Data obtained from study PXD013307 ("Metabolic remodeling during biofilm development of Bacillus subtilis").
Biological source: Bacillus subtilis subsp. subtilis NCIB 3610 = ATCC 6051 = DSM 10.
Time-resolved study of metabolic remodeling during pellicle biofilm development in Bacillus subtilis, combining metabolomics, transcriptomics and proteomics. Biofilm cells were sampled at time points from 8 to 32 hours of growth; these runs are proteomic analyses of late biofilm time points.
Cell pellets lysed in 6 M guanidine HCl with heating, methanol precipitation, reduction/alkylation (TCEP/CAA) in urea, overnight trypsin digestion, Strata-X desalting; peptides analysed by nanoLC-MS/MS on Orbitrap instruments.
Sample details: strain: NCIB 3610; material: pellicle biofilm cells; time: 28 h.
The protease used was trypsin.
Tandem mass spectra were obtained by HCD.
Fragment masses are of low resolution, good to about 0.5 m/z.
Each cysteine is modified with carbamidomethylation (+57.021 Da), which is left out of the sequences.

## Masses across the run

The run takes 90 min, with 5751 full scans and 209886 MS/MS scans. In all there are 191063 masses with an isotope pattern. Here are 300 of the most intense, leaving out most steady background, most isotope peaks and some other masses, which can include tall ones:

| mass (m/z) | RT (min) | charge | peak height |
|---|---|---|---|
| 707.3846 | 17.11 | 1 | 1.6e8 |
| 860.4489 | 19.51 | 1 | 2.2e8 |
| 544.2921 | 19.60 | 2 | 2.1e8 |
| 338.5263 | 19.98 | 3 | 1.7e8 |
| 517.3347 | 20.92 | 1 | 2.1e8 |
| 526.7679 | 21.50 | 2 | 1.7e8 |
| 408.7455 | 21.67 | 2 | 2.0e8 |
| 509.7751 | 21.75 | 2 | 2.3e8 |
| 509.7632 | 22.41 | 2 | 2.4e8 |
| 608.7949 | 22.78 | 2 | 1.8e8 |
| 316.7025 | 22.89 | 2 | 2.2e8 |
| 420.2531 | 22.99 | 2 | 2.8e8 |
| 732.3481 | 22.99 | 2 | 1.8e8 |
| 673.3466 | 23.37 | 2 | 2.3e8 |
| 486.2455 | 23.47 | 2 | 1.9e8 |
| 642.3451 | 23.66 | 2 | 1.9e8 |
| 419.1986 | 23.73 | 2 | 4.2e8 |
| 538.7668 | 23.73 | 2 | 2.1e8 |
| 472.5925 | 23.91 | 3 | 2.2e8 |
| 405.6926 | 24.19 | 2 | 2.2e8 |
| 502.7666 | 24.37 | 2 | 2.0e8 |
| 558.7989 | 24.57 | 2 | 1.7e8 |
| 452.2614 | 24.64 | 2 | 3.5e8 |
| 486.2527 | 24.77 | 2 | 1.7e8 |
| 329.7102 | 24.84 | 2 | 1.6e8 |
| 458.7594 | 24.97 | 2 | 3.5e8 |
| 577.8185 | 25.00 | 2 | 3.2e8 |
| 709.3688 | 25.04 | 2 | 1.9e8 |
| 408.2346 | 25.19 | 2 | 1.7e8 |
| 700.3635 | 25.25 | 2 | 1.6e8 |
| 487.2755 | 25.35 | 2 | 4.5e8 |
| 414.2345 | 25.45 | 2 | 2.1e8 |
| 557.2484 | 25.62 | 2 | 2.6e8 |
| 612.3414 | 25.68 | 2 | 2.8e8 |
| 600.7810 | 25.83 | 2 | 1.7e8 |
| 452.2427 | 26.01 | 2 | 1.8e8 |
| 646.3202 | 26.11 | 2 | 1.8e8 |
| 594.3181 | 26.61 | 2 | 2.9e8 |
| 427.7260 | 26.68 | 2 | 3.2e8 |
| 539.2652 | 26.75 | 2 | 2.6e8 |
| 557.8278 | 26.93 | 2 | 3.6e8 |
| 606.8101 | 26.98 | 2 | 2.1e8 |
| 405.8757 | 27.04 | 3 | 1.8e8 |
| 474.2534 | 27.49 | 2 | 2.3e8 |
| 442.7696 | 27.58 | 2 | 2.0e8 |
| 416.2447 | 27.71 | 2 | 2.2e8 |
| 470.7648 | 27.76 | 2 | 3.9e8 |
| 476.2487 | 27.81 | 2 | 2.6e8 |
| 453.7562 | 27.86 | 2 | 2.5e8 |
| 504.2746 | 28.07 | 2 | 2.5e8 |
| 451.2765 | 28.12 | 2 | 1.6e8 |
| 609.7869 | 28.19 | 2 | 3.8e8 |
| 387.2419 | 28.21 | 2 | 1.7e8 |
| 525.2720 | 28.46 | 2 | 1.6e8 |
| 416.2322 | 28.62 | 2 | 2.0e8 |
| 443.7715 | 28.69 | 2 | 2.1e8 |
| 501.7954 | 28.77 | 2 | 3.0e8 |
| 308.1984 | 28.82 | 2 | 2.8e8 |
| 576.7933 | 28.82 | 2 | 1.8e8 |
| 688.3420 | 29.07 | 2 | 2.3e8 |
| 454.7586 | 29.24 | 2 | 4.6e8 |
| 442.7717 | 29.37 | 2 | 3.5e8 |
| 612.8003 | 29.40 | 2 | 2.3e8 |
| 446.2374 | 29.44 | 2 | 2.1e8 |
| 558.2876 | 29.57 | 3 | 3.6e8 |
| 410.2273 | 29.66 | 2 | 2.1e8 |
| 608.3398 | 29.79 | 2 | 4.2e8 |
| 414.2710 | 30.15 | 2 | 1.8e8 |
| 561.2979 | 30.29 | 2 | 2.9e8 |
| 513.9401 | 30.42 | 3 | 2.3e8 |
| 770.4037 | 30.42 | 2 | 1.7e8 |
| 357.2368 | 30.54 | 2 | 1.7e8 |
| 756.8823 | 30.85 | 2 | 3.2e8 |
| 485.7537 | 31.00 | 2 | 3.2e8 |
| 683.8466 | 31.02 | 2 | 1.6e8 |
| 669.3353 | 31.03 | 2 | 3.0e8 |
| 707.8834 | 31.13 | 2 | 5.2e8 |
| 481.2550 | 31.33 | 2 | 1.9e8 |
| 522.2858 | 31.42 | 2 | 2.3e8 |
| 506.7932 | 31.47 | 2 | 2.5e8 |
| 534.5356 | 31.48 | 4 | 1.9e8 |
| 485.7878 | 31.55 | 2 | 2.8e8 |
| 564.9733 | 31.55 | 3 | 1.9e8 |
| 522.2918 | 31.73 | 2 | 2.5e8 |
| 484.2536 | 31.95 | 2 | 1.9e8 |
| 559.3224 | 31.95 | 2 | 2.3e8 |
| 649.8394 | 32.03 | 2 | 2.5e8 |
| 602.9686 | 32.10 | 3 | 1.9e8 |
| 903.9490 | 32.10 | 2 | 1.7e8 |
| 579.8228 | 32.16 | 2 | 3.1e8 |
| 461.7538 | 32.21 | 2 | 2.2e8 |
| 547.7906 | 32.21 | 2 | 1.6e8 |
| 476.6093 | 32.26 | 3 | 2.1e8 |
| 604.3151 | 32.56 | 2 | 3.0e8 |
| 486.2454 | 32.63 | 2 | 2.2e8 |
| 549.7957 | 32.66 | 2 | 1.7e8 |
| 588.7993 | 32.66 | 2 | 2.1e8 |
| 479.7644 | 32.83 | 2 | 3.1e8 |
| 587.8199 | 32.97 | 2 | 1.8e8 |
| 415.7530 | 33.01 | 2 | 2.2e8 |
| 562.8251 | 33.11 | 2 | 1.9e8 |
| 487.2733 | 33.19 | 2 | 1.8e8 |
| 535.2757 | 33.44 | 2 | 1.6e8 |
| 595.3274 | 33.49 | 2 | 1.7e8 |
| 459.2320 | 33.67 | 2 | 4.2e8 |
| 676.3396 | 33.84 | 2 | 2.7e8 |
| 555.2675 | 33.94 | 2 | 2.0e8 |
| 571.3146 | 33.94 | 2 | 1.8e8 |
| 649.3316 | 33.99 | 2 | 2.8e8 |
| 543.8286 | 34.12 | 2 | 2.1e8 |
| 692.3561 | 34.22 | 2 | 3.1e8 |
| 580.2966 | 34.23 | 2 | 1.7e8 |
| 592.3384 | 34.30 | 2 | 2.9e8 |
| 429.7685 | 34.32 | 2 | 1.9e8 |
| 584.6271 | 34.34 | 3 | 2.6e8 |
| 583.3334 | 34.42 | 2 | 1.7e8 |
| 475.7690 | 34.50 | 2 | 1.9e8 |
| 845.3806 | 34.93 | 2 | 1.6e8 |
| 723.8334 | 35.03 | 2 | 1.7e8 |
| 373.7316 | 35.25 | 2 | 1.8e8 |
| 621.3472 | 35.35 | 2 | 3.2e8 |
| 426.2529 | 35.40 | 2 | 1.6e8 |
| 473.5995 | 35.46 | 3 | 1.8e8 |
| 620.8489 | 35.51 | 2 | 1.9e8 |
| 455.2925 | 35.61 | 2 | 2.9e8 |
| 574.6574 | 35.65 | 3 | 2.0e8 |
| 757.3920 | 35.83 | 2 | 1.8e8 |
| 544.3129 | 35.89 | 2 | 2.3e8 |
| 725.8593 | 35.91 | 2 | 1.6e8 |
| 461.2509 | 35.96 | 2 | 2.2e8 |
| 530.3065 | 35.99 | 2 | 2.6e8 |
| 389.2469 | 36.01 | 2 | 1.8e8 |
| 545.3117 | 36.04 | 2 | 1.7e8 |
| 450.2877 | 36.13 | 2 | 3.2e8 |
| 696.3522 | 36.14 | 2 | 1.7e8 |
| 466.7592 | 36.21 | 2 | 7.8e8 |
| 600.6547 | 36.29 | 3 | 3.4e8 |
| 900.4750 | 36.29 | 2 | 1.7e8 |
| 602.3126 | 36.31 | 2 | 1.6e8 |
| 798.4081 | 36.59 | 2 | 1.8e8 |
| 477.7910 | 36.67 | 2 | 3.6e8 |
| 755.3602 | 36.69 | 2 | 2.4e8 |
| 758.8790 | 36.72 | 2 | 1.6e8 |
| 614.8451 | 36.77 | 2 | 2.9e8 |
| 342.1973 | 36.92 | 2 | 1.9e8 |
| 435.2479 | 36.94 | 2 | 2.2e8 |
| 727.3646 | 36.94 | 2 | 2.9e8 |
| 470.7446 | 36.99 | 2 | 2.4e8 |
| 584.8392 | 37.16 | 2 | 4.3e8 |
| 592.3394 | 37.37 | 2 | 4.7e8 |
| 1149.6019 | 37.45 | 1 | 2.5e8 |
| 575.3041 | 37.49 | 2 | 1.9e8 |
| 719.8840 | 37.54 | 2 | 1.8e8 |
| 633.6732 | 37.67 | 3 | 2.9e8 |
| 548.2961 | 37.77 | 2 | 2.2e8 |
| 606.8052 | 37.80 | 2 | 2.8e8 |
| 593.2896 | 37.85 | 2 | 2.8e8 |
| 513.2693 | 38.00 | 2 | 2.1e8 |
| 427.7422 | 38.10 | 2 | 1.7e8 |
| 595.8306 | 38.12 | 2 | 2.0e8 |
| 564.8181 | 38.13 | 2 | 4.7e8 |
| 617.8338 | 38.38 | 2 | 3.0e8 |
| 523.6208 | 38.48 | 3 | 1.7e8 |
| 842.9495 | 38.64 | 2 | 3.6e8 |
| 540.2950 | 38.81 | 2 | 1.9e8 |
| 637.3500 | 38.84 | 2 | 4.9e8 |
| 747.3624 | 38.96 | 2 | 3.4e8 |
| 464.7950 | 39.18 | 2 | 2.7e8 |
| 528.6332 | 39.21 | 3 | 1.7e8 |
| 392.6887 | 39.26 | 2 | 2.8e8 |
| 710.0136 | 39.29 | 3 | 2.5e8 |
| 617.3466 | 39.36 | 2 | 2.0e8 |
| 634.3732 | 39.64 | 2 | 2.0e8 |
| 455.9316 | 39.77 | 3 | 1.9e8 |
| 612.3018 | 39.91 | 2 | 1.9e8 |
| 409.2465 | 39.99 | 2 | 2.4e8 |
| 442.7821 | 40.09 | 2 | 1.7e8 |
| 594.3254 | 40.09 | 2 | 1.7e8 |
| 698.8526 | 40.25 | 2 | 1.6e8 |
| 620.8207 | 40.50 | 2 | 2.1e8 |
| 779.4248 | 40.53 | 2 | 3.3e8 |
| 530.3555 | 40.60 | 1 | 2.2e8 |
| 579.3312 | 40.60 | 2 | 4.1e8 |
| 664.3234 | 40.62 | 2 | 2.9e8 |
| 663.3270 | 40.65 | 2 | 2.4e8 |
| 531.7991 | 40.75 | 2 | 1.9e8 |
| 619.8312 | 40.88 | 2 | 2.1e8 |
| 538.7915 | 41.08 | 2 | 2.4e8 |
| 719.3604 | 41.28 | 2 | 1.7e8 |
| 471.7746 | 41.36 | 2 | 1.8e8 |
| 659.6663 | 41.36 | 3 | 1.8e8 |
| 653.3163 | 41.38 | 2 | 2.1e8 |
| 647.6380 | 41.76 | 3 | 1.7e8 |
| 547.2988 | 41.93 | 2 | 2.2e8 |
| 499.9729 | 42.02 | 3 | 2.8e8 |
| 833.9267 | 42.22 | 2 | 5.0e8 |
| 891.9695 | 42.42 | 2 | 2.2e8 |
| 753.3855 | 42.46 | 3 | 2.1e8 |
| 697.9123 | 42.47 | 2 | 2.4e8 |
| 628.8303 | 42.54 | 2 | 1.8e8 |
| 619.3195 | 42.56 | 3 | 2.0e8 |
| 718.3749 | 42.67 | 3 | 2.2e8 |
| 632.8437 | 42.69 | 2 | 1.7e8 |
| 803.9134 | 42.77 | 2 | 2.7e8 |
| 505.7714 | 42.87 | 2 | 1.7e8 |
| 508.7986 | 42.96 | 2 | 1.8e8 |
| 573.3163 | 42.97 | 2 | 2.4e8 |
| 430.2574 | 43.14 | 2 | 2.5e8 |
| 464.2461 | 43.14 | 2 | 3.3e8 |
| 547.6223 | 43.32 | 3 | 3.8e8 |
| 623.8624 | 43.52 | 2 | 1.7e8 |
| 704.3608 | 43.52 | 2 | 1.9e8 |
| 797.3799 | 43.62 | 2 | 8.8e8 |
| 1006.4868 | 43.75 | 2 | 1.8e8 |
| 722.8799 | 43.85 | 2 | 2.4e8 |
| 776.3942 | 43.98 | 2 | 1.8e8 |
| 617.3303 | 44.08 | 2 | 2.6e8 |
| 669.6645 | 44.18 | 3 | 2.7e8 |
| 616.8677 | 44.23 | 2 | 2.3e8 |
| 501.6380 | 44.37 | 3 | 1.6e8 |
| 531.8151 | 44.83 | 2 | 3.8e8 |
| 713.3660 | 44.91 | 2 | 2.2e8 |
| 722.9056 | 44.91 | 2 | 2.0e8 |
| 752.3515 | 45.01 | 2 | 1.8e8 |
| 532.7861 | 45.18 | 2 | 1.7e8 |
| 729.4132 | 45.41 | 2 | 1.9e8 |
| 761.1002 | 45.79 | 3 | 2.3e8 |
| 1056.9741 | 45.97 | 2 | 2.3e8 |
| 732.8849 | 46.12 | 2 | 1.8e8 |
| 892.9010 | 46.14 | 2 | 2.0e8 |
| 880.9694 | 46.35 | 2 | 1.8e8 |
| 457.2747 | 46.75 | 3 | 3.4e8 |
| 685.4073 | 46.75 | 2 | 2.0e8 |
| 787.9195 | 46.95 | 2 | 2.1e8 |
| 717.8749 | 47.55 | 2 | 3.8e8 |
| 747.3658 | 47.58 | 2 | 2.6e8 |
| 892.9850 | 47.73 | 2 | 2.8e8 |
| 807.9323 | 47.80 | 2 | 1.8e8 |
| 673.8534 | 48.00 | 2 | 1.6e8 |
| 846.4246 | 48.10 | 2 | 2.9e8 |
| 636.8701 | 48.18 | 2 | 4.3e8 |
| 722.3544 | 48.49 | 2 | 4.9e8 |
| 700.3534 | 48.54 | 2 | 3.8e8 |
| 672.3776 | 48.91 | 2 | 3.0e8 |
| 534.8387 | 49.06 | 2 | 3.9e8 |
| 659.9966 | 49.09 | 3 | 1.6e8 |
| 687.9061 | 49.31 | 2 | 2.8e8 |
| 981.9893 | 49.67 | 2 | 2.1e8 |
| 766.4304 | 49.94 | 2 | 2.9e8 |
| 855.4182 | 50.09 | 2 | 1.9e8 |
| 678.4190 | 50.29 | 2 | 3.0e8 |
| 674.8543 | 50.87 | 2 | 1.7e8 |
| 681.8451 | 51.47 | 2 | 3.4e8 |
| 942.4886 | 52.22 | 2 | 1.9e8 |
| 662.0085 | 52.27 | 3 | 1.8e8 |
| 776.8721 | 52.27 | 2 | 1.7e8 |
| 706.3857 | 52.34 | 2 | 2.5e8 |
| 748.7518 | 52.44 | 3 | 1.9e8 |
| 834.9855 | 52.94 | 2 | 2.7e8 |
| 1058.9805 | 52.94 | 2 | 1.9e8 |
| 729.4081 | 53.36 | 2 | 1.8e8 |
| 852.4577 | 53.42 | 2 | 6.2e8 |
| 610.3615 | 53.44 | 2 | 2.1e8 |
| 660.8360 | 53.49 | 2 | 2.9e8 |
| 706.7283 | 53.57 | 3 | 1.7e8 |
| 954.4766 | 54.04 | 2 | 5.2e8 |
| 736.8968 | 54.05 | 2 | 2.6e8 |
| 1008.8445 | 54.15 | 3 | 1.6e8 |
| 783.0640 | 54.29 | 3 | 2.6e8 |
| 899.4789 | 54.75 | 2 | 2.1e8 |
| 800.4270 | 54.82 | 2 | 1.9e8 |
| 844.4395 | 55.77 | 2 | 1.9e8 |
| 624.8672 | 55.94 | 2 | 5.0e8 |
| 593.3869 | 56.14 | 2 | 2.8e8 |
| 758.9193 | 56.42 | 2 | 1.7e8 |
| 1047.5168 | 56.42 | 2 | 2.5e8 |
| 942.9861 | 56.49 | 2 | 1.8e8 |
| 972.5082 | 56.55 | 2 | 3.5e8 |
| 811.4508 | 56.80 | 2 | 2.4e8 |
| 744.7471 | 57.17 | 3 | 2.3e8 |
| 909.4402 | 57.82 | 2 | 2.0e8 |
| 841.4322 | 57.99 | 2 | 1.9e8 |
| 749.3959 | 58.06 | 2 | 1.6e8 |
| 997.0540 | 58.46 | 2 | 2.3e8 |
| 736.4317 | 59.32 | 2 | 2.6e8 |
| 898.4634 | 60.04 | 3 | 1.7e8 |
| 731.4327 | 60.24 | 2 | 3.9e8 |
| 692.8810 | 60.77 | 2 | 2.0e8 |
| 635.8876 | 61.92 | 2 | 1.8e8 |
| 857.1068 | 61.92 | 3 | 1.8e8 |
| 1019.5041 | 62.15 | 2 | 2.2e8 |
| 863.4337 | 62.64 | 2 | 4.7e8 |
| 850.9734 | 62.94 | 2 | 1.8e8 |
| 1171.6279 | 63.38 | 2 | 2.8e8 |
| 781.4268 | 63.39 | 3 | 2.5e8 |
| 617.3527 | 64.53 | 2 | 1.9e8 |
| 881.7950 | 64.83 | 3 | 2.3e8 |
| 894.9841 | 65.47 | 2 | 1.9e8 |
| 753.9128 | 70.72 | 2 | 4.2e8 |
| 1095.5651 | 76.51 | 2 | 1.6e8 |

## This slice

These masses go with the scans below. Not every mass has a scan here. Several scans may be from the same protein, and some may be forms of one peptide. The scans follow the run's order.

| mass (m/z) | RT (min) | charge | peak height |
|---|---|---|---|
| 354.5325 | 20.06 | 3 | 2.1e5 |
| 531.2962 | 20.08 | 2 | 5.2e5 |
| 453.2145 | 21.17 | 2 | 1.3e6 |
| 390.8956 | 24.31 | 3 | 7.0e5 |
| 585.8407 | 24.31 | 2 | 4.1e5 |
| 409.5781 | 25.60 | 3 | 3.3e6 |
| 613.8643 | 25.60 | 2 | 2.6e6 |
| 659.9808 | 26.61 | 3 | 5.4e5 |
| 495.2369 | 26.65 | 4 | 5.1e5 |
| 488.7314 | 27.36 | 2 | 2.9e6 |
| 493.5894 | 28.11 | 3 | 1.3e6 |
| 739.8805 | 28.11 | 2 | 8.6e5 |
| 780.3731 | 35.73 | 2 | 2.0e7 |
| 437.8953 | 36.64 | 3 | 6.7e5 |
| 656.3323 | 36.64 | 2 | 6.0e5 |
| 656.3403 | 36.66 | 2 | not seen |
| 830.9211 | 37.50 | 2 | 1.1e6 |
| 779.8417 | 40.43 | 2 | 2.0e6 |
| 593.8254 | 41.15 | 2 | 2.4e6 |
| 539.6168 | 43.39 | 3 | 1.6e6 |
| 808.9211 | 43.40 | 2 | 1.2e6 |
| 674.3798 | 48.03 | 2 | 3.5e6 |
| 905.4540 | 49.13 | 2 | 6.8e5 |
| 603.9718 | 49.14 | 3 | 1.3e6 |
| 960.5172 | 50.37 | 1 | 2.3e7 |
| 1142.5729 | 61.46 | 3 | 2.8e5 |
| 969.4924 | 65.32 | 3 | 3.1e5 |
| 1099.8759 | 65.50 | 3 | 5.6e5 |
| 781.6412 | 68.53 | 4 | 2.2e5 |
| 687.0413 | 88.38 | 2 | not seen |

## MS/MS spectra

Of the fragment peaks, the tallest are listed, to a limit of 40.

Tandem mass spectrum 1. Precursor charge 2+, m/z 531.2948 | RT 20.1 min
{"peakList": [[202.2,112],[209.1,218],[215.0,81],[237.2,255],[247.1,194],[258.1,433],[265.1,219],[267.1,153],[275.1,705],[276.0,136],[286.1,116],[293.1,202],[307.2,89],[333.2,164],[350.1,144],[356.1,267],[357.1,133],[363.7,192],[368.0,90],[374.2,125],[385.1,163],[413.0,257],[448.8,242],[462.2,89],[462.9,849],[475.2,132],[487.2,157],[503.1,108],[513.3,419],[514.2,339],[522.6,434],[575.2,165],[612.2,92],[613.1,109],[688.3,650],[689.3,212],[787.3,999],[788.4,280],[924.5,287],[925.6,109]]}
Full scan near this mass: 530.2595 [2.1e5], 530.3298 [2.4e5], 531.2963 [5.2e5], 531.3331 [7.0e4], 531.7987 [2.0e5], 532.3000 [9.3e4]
Possible sequences: {"HHVLLESAR": 0.99}
Peak assignments: 247.1 a2, 275.1 b2, 333.2 y3, 356.1 b3-18, 374.2 b3, 462.2 y4, 462.9 y8(2+), 487.2 b4, 522.6 p-18(2+), 575.2 y5, 688.3 y6, 689.3 y6+i, 787.3 y7, 788.4 y7+i, 924.5 y8, 925.6 y8+i

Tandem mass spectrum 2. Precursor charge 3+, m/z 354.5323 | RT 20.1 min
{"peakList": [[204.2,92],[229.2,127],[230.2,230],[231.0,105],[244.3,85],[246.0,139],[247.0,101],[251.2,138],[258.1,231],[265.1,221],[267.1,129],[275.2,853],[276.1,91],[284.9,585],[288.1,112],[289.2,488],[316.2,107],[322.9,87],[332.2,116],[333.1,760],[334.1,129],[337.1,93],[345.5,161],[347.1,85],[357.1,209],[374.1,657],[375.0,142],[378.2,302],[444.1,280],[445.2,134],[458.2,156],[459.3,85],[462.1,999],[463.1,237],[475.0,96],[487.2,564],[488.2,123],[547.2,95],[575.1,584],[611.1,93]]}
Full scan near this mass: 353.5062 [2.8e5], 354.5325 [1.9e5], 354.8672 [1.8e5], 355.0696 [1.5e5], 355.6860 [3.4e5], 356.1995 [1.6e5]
Same neutral mass as scan 1, at another charge and at about the same time. Shared peaks include that scan's b2, b3, b4, y3, y4 and y5.
Possible sequences: {"HHVLLESAR": 0.99}
Peak assignments: 244.3 b4(2+), 246.0 y2, 275.2 b2, 288.1 y5(2+), 333.1 y3, 374.1 b3, 375.0 b3+i, 444.1 b8(2+) or y4-18, 462.1 y4, 463.1 y4+i, 487.2 b4, 488.2 b4+i, 575.1 y5

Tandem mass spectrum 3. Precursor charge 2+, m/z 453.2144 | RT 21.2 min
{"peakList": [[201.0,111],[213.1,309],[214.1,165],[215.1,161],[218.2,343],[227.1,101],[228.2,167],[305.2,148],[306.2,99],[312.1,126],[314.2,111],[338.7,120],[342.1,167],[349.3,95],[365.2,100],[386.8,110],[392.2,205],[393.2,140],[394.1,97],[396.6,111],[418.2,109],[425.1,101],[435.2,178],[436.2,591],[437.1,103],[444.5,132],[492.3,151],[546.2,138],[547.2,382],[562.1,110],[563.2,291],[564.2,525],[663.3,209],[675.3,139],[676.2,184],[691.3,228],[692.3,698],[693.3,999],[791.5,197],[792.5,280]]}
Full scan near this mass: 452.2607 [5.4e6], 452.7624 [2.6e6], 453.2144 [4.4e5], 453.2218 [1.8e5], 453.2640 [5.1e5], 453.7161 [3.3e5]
Possible sequences: unassigned

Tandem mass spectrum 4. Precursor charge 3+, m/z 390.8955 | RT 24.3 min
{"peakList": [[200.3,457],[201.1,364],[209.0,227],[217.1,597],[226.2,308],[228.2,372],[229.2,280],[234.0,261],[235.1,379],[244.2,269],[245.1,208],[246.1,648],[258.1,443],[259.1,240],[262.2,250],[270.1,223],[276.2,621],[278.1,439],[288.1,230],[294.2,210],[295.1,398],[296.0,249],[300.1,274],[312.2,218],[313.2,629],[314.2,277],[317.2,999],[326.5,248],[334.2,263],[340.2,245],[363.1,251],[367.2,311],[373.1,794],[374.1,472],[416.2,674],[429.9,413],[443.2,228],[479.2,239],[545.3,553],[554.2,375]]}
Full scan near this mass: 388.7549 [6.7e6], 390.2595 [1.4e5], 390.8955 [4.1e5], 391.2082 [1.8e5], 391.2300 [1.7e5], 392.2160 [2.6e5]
Possible sequences: {"AKIPSEEVAVK": 0.99}
Peak assignments: 246.1 y2, 300.1 y3-17, 313.2 b3, 317.2 y3, 416.2 y4, 429.9 y8(2+), 479.2 b5-18, 545.3 y5

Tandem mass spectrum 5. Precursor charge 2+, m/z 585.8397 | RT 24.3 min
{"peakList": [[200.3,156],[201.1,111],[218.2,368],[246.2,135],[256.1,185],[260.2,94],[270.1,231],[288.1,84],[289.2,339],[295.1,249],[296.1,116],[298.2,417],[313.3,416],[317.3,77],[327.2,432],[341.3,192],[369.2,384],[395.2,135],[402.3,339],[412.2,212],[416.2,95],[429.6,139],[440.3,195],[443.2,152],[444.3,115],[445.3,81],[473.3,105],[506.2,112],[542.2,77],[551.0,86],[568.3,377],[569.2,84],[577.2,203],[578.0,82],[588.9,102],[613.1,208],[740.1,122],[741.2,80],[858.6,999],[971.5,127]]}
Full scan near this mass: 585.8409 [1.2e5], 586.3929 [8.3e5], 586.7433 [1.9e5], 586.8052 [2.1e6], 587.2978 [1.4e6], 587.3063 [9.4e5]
The same neutral mass as scan 4, in a different charge state and at about the same time. The peaks in common include that scan's b3, y2, y3 and y4.
Possible sequences: {"AKIPSEEVAVK": 0.98}
Peak assignments: 200.3 b2, 246.2 y2, 295.1 b3-18, 313.3 b3, 317.3 y3, 416.2 y4, 542.2 y10-17(2+), 577.2 p-18(2+), 858.6 y8, 971.5 y9

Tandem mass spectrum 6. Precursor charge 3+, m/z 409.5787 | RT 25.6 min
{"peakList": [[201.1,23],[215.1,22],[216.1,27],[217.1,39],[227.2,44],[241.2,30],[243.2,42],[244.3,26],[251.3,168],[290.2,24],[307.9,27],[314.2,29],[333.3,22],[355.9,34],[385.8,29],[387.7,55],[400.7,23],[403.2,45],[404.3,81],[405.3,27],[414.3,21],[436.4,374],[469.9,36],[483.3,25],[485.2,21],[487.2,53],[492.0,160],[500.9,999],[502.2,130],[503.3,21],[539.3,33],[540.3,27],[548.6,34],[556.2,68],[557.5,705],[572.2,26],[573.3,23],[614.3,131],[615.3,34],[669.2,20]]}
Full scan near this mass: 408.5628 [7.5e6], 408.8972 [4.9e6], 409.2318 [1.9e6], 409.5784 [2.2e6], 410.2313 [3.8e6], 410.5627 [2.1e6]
Possible sequences: {"LLETRPIAGTR": 0.99}
Peak assignments: 227.2 b2, 333.3 y3, 385.8 y7(2+), 404.3 y4, 405.3 y4+i, 436.4 y8(2+), 492.0 y9-18(2+), 500.9 y9(2+), 557.5 y10(2+), 614.3 y6, 615.3 y6+i

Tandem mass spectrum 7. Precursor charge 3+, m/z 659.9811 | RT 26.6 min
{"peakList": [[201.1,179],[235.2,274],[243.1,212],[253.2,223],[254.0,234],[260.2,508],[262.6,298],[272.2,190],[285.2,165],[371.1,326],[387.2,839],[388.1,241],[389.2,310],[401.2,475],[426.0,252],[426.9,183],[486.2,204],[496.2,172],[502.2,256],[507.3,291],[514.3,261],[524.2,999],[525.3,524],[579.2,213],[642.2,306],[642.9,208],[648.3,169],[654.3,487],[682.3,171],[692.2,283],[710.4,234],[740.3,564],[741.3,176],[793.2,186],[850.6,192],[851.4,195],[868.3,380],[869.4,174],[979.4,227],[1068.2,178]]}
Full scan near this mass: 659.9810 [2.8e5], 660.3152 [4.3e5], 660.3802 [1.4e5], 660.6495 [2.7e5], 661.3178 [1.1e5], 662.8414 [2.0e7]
Possible sequences: {"ESENHLTVSLQTDHPDR": 0.90}
Peak assignments: 262.6 y4(2+), 387.2 y3, 388.1 y3+i, 507.3 y4-17 or y13(3+), 524.2 y4, 579.2 b5-18, 654.3 p-18(3+), 682.3 a6 or y12-18(2+), 692.2 b6-18, 710.4 b6, 740.3 y6, 741.3 y6+i, 851.4 y7-17, 868.3 y7, 869.4 y7+i, 979.4 b9-18

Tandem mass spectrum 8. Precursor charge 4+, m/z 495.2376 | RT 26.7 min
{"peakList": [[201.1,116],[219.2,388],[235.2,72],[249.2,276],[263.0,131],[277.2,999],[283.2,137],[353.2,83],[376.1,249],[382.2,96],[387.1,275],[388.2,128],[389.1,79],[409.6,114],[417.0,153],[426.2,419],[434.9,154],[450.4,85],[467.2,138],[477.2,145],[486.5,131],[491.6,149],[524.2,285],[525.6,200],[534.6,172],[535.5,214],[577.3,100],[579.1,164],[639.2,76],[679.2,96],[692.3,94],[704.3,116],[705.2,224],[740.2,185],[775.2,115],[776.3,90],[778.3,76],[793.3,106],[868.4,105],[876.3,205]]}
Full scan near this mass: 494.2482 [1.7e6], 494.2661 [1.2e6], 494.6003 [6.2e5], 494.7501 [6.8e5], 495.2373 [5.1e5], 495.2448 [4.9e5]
The same neutral mass as scan 7, at another charge and at about the same time. Recurring here: scan 7's y3, y4, y6 and y7.
Possible sequences: {"ESENHLTVSLQTDHPDR": 0.90}
Peak assignments: 387.1 y3, 434.9 y7(2+), 491.6 y8(2+), 524.2 y4, 534.6 y9(2+), 579.1 b5-18, 639.2 y5, 692.3 b6-18, 740.2 y6, 793.3 b7-18, 868.4 y7

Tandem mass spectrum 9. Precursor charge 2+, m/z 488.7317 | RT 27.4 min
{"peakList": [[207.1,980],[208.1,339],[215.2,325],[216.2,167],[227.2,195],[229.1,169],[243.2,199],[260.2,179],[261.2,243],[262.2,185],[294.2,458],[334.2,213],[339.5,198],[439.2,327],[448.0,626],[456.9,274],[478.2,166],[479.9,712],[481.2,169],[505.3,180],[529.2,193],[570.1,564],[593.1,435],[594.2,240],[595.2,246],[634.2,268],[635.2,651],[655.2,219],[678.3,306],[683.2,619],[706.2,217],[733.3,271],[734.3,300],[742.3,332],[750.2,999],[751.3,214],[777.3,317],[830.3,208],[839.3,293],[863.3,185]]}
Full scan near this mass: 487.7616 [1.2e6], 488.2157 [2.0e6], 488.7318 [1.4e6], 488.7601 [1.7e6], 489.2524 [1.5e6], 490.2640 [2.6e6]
Possible sequences: {"HGDEMLFK": 0.80, "something else": 0.20}
Peak assignments: 294.2 y2, 334.2 y5(2+), 439.2 b4, 479.9 p-18(2+), 570.1 b5, 655.2 a6, 683.2 b6, 830.3 b7, 839.3 y7

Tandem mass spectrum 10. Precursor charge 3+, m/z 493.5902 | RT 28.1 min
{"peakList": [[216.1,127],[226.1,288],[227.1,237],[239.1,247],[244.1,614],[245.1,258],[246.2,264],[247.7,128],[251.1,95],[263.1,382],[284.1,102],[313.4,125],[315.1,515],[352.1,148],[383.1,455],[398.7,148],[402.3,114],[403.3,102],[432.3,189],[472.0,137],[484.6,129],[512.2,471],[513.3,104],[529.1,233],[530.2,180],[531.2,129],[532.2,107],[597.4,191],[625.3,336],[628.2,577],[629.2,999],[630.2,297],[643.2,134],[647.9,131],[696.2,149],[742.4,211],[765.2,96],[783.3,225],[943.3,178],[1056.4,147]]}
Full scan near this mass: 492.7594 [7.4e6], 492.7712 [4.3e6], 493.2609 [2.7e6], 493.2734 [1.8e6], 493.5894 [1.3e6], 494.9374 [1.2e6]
Possible sequences: {"ALTHLCSALEHAR": 0.99}
Peak assignments: 246.2 y2, 313.4 y5(2+), 315.1 y8(3+), 383.1 y3, 398.7 y10(3+), 432.3 y11(3+), 484.6 b9(2+), 512.2 y4, 513.3 y4+i, 529.1 y9(2+), 597.4 y10(2+), 625.3 y5, 647.9 y11(2+), 696.2 b6 or y6, 783.3 y7 or b7, 943.3 y8, 1056.4 y9

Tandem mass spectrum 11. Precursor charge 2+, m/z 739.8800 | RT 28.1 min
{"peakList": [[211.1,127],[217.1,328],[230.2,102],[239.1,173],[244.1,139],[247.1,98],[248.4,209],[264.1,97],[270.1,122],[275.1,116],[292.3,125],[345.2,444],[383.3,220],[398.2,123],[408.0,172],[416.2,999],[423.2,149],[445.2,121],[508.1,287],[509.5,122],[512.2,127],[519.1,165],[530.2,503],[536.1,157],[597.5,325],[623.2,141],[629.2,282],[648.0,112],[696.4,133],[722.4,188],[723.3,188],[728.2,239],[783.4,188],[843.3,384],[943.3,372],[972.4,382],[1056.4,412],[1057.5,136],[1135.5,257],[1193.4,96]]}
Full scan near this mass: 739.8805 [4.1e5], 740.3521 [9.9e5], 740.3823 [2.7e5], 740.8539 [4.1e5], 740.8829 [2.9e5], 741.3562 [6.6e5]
Same neutral mass as scan 10, in a different charge state and at about the same time. Shared peaks include scan 10's y3, y4, y8, y9, y10(2+) and y11(2+).
Possible sequences: {"ALTHLCSALEHAR": 0.99}
Peak assignments: 383.3 y3, 423.2 b4, 512.2 y4, 536.1 b5, 597.5 y10(2+), 648.0 y11(2+), 696.4 y6 or b6, 783.4 y7 or b7, 943.3 y8, 1056.4 y9, 1057.5 y9+i, 1193.4 y10

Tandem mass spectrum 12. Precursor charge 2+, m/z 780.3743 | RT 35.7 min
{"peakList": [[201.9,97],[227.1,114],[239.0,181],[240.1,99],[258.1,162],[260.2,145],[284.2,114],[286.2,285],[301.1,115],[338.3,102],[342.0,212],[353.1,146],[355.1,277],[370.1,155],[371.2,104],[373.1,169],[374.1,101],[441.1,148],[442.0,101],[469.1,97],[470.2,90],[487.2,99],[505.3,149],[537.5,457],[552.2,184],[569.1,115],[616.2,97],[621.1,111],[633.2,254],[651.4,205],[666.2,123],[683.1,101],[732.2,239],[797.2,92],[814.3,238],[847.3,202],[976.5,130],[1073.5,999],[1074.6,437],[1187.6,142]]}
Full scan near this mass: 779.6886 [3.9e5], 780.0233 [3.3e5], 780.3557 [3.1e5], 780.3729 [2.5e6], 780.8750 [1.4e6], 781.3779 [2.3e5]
Possible sequences: {"ADVSNPEDVQNMIK": 0.99}
Peak assignments: 258.1 a3, 260.2 y2, 286.2 b3, 355.1 b4-18, 373.1 b4, 469.1 b5-18, 487.2 b5, 505.3 y4, 537.5 y9(2+), 616.2 y5-17, 633.2 y5, 732.2 y6, 847.3 y7, 976.5 y8, 1073.5 y9, 1074.6 y9+i, 1187.6 y10

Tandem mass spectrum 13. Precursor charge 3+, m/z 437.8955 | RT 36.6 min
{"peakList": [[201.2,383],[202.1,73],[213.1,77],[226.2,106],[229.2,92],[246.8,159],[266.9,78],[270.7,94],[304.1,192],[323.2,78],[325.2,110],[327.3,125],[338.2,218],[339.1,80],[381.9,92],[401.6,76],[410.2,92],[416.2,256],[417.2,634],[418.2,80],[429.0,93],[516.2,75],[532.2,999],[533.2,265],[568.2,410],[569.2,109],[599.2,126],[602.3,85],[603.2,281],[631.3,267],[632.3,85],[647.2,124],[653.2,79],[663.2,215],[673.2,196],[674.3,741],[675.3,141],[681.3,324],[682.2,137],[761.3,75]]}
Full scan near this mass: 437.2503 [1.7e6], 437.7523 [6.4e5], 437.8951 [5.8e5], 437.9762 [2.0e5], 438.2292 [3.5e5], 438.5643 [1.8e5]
Possible sequences: {"AEHVMLVDLER": 0.99}
Peak assignments: 201.2 b2, 304.1 y2, 338.2 b3, 381.9 b7-18(2+), 417.2 y3, 418.2 y3+i, 532.2 y4, 533.2 y4+i, 568.2 b5, 631.3 y5, 632.3 y5+i, 681.3 b6, 682.2 b6+i

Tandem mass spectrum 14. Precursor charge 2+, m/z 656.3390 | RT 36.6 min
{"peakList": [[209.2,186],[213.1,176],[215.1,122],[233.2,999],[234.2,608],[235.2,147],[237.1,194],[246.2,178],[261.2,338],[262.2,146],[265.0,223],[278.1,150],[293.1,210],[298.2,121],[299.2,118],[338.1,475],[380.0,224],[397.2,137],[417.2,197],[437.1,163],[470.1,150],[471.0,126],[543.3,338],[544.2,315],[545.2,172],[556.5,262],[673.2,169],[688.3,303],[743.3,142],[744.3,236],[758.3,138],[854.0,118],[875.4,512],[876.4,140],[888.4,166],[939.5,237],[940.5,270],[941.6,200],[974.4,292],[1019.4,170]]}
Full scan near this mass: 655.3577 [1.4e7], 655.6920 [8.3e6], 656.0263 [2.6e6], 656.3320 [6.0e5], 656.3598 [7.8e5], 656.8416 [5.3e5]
Possible sequences: {"AEHVMLVDLER": 0.99}
Peak assignments: 338.1 b3, 417.2 y3, 437.1 b4, 556.5 y9(2+), 744.3 y6, 875.4 y7, 876.4 y7+i, 974.4 y8

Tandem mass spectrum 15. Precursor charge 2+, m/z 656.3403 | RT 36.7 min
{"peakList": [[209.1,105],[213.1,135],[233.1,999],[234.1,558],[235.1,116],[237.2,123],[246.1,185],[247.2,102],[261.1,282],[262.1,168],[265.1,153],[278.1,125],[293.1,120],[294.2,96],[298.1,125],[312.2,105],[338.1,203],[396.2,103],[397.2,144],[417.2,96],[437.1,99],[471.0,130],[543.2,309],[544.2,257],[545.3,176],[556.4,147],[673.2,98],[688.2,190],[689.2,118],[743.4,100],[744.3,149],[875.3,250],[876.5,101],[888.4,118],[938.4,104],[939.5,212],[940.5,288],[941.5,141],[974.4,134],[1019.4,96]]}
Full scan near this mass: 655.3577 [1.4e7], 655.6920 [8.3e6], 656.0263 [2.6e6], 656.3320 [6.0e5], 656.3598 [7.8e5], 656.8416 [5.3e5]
The same precursor as scan 14 and at about the same time. Shared peaks include that scan's b3, b4, y3, y6, y7, y8 and y9(2+).
Possible sequences: {"AEHVMLVDLER": 0.90}
Peak assignments: 338.1 b3, 417.2 y3, 437.1 b4, 556.4 y9(2+), 744.3 y6, 875.3 y7, 876.5 y7+i, 974.4 y8

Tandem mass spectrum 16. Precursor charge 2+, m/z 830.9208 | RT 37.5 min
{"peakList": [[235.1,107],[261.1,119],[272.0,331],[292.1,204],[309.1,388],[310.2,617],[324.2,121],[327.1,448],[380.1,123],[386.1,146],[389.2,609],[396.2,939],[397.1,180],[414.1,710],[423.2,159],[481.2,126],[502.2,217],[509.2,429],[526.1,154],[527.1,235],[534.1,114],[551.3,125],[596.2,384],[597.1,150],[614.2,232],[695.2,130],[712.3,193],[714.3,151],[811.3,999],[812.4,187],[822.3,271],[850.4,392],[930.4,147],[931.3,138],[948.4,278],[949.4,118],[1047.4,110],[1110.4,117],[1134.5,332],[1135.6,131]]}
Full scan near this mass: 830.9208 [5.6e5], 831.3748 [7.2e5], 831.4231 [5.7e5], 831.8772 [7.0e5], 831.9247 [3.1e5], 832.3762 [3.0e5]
Possible sequences: {"[Gln->pyro-Glu]-QSQSLSVHPYQIYK": 0.99}
Peak assignments: 292.1 y2-18, 309.1 b3-18, 310.2 y2, 327.1 b3, 386.1 a4, 396.2 b4-18, 414.1 b4, 423.2 y3, 509.2 b5-18, 527.1 b5, 534.1 y4-17, 551.3 y4, 596.2 b6-18, 614.2 b6, 695.2 b7-18, 714.3 y5, 811.3 y6, 812.4 y6+i, 850.4 b8, 930.4 b9-17, 948.4 y7, 949.4 y7+i, 1047.4 y8, 1110.4 b10, 1134.5 y9, 1135.6 y9+i

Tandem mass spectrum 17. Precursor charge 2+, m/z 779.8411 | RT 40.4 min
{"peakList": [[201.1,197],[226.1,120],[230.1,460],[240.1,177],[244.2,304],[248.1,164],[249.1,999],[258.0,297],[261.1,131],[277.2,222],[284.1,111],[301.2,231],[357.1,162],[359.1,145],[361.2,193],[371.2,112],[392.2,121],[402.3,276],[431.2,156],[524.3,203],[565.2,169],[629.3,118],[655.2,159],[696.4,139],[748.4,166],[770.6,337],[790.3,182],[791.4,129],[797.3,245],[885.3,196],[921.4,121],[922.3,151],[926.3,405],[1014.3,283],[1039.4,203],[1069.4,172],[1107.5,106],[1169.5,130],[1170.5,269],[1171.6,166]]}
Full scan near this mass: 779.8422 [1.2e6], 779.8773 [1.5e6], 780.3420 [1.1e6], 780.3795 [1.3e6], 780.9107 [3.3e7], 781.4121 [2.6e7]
Possible sequences: {"SAAEWEDDMYLTK": 0.99}
Peak assignments: 230.1 b3, 248.1 y2, 359.1 b4, 361.2 y3, 524.3 y4, 655.2 y5, 885.3 y7, 1014.3 y8

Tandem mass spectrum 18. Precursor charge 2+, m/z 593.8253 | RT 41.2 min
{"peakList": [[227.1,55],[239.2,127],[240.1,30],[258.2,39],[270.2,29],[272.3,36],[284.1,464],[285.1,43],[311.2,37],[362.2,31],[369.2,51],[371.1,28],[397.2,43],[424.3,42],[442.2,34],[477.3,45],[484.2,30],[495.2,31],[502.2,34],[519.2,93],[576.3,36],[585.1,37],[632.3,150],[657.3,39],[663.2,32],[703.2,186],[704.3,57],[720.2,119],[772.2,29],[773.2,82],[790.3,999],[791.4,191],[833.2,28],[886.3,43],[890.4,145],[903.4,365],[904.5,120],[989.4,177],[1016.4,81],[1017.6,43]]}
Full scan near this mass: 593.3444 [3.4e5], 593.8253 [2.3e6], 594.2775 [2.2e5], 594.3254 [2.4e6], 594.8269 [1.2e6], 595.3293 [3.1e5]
Possible sequences: unknown

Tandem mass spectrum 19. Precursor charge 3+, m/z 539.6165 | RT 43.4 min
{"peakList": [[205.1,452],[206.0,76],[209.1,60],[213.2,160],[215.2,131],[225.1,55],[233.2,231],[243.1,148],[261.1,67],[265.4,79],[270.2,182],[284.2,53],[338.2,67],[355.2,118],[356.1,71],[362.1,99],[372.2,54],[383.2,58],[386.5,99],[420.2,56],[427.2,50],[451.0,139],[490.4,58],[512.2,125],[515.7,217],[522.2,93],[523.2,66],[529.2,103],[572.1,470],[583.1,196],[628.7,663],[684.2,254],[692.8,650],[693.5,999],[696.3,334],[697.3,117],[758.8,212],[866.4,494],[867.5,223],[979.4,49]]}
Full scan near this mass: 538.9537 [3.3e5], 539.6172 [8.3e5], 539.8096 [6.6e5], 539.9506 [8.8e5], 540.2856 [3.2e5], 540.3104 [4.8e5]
Possible sequences: {"TMEIIEELEPTRR": 0.99}
Peak assignments: 205.1 a2, 215.2 b2-18, 233.2 b2, 265.4 y4(2+), 362.1 b3, 386.5 y6(2+), 451.0 y7(2+), 512.2 y4-17, 515.7 y8(2+), 529.2 y4, 572.1 y9(2+), 628.7 y10(2+), 692.8 y11(2+), 758.8 y12(2+)

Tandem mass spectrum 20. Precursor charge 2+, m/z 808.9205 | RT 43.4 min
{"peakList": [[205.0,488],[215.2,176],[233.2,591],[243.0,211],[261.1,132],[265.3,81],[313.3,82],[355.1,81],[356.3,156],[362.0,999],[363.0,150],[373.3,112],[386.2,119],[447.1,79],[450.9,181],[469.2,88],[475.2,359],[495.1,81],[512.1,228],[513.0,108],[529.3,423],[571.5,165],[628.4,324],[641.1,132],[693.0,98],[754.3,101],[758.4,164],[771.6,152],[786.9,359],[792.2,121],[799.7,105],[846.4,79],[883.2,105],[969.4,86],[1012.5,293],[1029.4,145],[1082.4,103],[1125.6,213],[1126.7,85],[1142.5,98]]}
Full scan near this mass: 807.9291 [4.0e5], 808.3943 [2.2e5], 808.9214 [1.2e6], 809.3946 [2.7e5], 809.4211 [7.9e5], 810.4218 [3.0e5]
Same neutral mass as scan 19, at another charge and at about the same time. Shared peaks include scan 19's b2, b3, y4, y6(2+), y7(2+), y10(2+), y11(2+) and y12(2+).
Possible sequences: {"TMEIIEELEPTRR": 0.99}
Peak assignments: 205.0 a2, 215.2 b2-18, 233.2 b2, 313.3 y2-18, 362.0 b3, 363.0 b3+i, 386.2 y6(2+), 447.1 a4, 450.9 y7(2+), 475.2 b4, 529.3 y4, 628.4 y10(2+), 693.0 y11(2+), 758.4 y12(2+), 771.6 y6, 799.7 p-18(2+), 846.4 b7, 1012.5 y8-17, 1029.4 y8, 1125.6 y9-17, 1126.7 y9-17+i, 1142.5 y9

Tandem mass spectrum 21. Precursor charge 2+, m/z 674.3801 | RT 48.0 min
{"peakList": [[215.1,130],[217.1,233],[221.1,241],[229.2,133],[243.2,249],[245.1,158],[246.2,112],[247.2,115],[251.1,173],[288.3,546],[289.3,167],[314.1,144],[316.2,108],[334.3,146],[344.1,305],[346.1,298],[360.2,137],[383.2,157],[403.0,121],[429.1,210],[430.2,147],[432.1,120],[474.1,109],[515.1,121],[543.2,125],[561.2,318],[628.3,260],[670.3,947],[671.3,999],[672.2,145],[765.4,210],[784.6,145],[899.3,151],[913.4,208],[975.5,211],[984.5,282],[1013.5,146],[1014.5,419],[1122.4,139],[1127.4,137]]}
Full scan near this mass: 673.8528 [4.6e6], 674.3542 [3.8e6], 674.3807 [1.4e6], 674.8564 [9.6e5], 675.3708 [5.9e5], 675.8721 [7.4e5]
Possible sequences: {"YSIAGLDPIATVK": 0.90}
Peak assignments: 251.1 b2, 346.1 b3-18, 474.1 b5-18, 628.3 y6, 913.4 y9, 984.5 y10

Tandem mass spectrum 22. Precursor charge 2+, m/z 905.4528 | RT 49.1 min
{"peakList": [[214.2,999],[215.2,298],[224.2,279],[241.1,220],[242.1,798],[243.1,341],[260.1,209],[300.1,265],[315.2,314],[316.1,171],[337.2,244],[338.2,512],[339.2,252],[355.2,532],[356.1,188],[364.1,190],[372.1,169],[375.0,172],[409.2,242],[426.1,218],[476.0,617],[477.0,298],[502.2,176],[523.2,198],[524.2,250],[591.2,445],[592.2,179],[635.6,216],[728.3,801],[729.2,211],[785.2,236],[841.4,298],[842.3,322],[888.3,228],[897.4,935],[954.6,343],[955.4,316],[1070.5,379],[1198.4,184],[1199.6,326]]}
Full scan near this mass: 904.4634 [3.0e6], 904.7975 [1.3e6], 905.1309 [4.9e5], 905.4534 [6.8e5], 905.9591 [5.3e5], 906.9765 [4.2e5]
Possible sequences: {"QLLADAEDLLHDTAER": 0.99}
Peak assignments: 214.2 a2, 224.2 b2-18, 242.1 b2, 337.2 b3-18, 338.2 b3-17, 355.2 b3, 356.1 b3+i, 375.0 y3, 409.2 b4-17, 426.1 b4, 476.0 y4, 523.2 b5-18, 524.2 b5-17, 591.2 y5, 592.2 y5+i, 635.6 y11(2+), 728.3 y6, 729.2 y6+i, 841.4 y7, 897.4 p-17(2+), 954.6 y8, 1198.4 y10

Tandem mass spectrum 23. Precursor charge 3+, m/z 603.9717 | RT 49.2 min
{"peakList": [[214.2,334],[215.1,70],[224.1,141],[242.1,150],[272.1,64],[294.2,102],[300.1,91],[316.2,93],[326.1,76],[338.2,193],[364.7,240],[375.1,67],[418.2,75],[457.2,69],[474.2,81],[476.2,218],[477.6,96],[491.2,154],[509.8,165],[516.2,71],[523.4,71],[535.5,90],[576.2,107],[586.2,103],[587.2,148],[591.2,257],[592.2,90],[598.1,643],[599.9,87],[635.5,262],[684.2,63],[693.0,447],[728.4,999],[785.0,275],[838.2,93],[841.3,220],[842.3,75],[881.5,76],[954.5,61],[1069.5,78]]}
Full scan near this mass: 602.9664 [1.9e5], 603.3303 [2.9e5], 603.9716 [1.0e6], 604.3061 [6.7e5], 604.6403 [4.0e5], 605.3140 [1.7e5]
The same neutral mass as scan 22, at another charge and at about the same time. Recurring here: scan 22's b2, y3, y4, y5, y7, y8 and y11(2+).
Possible sequences: {"QLLADAEDLLHDTAER": 0.99}
Peak assignments: 214.2 a2, 224.1 b2-18, 242.1 b2, 338.2 b3-17, 364.7 y6(2+), 375.1 y3, 476.2 y4, 477.6 y8(2+), 535.5 y9(2+), 591.2 y5, 592.2 y5+i, 598.1 p-18(3+), 599.9 y10(2+), 635.5 y11(2+), 693.0 y12(2+), 728.4 y13(2+), 785.0 y14(2+), 841.3 y7, 842.3 y7+i, 954.5 y8, 1069.5 y9

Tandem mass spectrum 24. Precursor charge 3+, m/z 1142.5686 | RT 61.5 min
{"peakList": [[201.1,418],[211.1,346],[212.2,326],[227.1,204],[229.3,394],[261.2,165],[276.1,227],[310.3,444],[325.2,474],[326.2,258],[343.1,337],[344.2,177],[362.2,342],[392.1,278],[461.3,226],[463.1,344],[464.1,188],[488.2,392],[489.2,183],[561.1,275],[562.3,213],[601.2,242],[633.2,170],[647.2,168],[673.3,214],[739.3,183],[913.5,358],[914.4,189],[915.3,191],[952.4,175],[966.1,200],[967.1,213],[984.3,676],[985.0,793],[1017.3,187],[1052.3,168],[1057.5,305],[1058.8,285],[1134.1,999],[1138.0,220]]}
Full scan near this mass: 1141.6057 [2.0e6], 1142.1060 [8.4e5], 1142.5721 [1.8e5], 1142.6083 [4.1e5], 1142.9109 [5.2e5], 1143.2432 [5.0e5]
Possible sequences: {"EVNPSPYMAYLETPDFQIICGSPELLVSKK": 0.90}
Peak assignments: 201.1 a2, 211.1 b2-18, 343.1 b3, 362.2 y3, 461.3 y4, 633.2 b11(2+), 913.5 y8, 914.4 y8+i, 966.1 y17(2+), 967.1 y25(3+), 1057.5 y10, 1138.0 y20(2+)

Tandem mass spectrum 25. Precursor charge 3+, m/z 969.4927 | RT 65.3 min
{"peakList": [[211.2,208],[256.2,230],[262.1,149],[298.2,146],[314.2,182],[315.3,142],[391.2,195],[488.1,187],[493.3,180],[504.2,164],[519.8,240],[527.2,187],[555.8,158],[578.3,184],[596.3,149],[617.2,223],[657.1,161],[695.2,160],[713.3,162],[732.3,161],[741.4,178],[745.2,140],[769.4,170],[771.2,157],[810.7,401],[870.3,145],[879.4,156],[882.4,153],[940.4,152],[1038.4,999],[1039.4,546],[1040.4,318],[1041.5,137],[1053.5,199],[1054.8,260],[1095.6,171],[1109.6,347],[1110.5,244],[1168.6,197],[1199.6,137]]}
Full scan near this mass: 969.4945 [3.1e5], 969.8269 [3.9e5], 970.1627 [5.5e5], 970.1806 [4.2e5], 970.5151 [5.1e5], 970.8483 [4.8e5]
Possible sequences: {"LIHELYLGSGDLNVLTECFDLLESR": 0.99}
Peak assignments: 262.1 y2, 391.2 y3, 493.3 b4, 504.2 y4, 578.3 a5, 617.2 y5, 713.3 b13(2+), 732.3 y6 or y12-18(2+), 741.4 y12(2+) or a6, 769.4 b6, 810.7 b15-18(2+), 870.3 b16(2+), 879.4 y7, 882.4 b7, 1039.4 y8, 1040.4 y8+i, 1168.6 y9

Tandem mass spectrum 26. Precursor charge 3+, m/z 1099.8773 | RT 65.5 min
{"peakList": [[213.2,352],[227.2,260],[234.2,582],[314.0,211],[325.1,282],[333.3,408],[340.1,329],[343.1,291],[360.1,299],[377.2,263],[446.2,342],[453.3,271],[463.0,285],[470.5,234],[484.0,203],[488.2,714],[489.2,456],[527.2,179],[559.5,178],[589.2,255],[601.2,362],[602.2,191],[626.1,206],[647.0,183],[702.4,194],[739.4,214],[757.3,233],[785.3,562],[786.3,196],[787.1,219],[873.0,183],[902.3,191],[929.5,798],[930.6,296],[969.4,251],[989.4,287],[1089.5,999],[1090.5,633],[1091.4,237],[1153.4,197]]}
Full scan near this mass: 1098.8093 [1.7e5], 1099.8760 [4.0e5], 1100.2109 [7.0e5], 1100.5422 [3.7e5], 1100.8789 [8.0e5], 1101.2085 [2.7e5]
Against scan 24, the neutral mass is about 128.07 Da lighter. The peaks in common include scan 24's b3. Moved by the same mass, divided by the ion's charge: that scan's y3 to 234.2 (y2 here), y4 to 333.3 (y3 here), y8 to 785.3 (y7 here), y10 to 929.5 (y9 here), y17(2+) to 902.3 (y16(2+) here).
Possible sequences: {"EVNPSPYMAYLETPDFQIICGSPELLVSK": 0.99}
Peak assignments: 234.2 y2, 325.1 b3-18, 333.3 y3, 343.1 b3, 446.2 y4, 527.2 b5, 785.3 y7, 786.3 y7+i, 902.3 y16(2+), 929.5 y9, 930.6 y9+i, 989.4 b9, 1089.5 y10, 1090.5 y10+i

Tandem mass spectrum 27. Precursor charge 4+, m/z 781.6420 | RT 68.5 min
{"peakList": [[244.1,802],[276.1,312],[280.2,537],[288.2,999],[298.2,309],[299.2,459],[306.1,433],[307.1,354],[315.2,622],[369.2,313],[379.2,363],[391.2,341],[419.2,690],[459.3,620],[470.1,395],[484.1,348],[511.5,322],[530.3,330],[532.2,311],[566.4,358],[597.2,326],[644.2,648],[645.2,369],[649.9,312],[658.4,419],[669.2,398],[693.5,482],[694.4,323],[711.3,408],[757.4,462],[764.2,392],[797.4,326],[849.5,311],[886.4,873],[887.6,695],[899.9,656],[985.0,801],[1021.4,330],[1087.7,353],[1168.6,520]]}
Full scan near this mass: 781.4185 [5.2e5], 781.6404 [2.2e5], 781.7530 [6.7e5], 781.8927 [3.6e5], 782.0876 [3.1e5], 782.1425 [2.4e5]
Possible sequences: {"TAAAIFEEHNFQQAVQAVFSLTHIYCK": 0.90}
Peak assignments: 244.1 b3, 307.1 y2, 315.2 b4, 470.1 y3, 1021.4 y8, 1168.6 y9

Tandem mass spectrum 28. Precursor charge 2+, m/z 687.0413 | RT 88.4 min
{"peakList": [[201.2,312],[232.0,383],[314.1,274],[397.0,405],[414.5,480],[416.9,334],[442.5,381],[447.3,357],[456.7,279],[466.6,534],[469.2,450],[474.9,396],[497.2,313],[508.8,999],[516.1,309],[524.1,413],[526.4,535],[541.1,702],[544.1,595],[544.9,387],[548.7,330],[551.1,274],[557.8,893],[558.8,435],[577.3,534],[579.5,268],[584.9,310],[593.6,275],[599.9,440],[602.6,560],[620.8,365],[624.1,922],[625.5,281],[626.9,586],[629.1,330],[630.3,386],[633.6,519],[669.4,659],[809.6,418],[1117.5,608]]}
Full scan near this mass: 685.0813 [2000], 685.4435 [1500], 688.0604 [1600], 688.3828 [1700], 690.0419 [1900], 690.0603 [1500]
Possible sequences: no confident match

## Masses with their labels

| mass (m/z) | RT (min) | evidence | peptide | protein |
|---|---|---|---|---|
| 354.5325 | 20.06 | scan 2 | HHVLLESAR | pabB |
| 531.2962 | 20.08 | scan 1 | HHVLLESAR | pabB |
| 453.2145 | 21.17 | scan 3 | unassigned | - |
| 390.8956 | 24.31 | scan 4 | AKIPSEEVAVK | rapJ |
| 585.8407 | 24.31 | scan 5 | AKIPSEEVAVK | rapJ |
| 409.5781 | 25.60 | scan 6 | LLETRPIAGTR | pabB |
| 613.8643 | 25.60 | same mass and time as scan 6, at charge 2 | LLETRPIAGTR | pabB |
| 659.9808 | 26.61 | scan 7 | ESENHLTVSLQTDHPDR | spo0B |
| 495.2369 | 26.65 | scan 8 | ESENHLTVSLQTDHPDR | spo0B |
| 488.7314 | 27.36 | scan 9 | HGDEMLFK (uncertain) | pabB, if the peptide is right |
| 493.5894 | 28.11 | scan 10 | ALTHLCSALEHAR | rapJ |
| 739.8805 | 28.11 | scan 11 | ALTHLCSALEHAR | rapJ |
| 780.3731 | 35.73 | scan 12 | ADVSNPEDVQNMIK | fabG |
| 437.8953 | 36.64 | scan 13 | AEHVMLVDLER | pabB |
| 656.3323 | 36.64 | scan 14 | AEHVMLVDLER | pabB |
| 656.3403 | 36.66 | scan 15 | AEHVMLVDLER | pabB |
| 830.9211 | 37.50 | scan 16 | [Gln->pyro-Glu]-QSQSLSVHPYQIYK | pabB |
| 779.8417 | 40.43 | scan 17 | SAAEWEDDMYLTK | rapJ |
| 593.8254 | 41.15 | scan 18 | unassigned | - |
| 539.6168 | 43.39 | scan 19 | TMEIIEELEPTRR | pabB |
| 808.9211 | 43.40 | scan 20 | TMEIIEELEPTRR | pabB |
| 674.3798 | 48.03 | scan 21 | YSIAGLDPIATVK | pabB |
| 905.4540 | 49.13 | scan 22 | QLLADAEDLLHDTAER | rapJ |
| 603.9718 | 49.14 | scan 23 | QLLADAEDLLHDTAER | rapJ |
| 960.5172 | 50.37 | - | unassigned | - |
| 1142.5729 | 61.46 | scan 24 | EVNPSPYMAYLETPDFQIICGSPELLVSKK | pabB |
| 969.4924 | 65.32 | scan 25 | LIHELYLGSGDLNVLTECFDLLESR | rapJ |
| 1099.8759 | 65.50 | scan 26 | EVNPSPYMAYLETPDFQIICGSPELLVSK | pabB |
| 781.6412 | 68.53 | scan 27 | TAAAIFEEHNFQQAVQAVFSLTHIYCK | rapJ |
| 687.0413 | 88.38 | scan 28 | unassigned | - |

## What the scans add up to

- Scans 1, 2, 6, 13, 14, 15, 16, 19, 20, 21, 24 and 26: 8 peptides of Aminodeoxychorismate synthase component 1 (pabB, P28820). These scans cover residues 31-39, 43-55, 227-240, 244-273, 276-286, 310-320 and 384-396 of its 470 residues. Scan 9 may belong here too.
- Scans 4, 5, 10, 11, 17, 22, 23, 25 and 27: 6 peptides of Response regulator aspartate phosphatase J (rapJ, O34327). These scans cover residues 3-13, 199-211, 245-271, 288-300 and 303-343 of its 373 residues.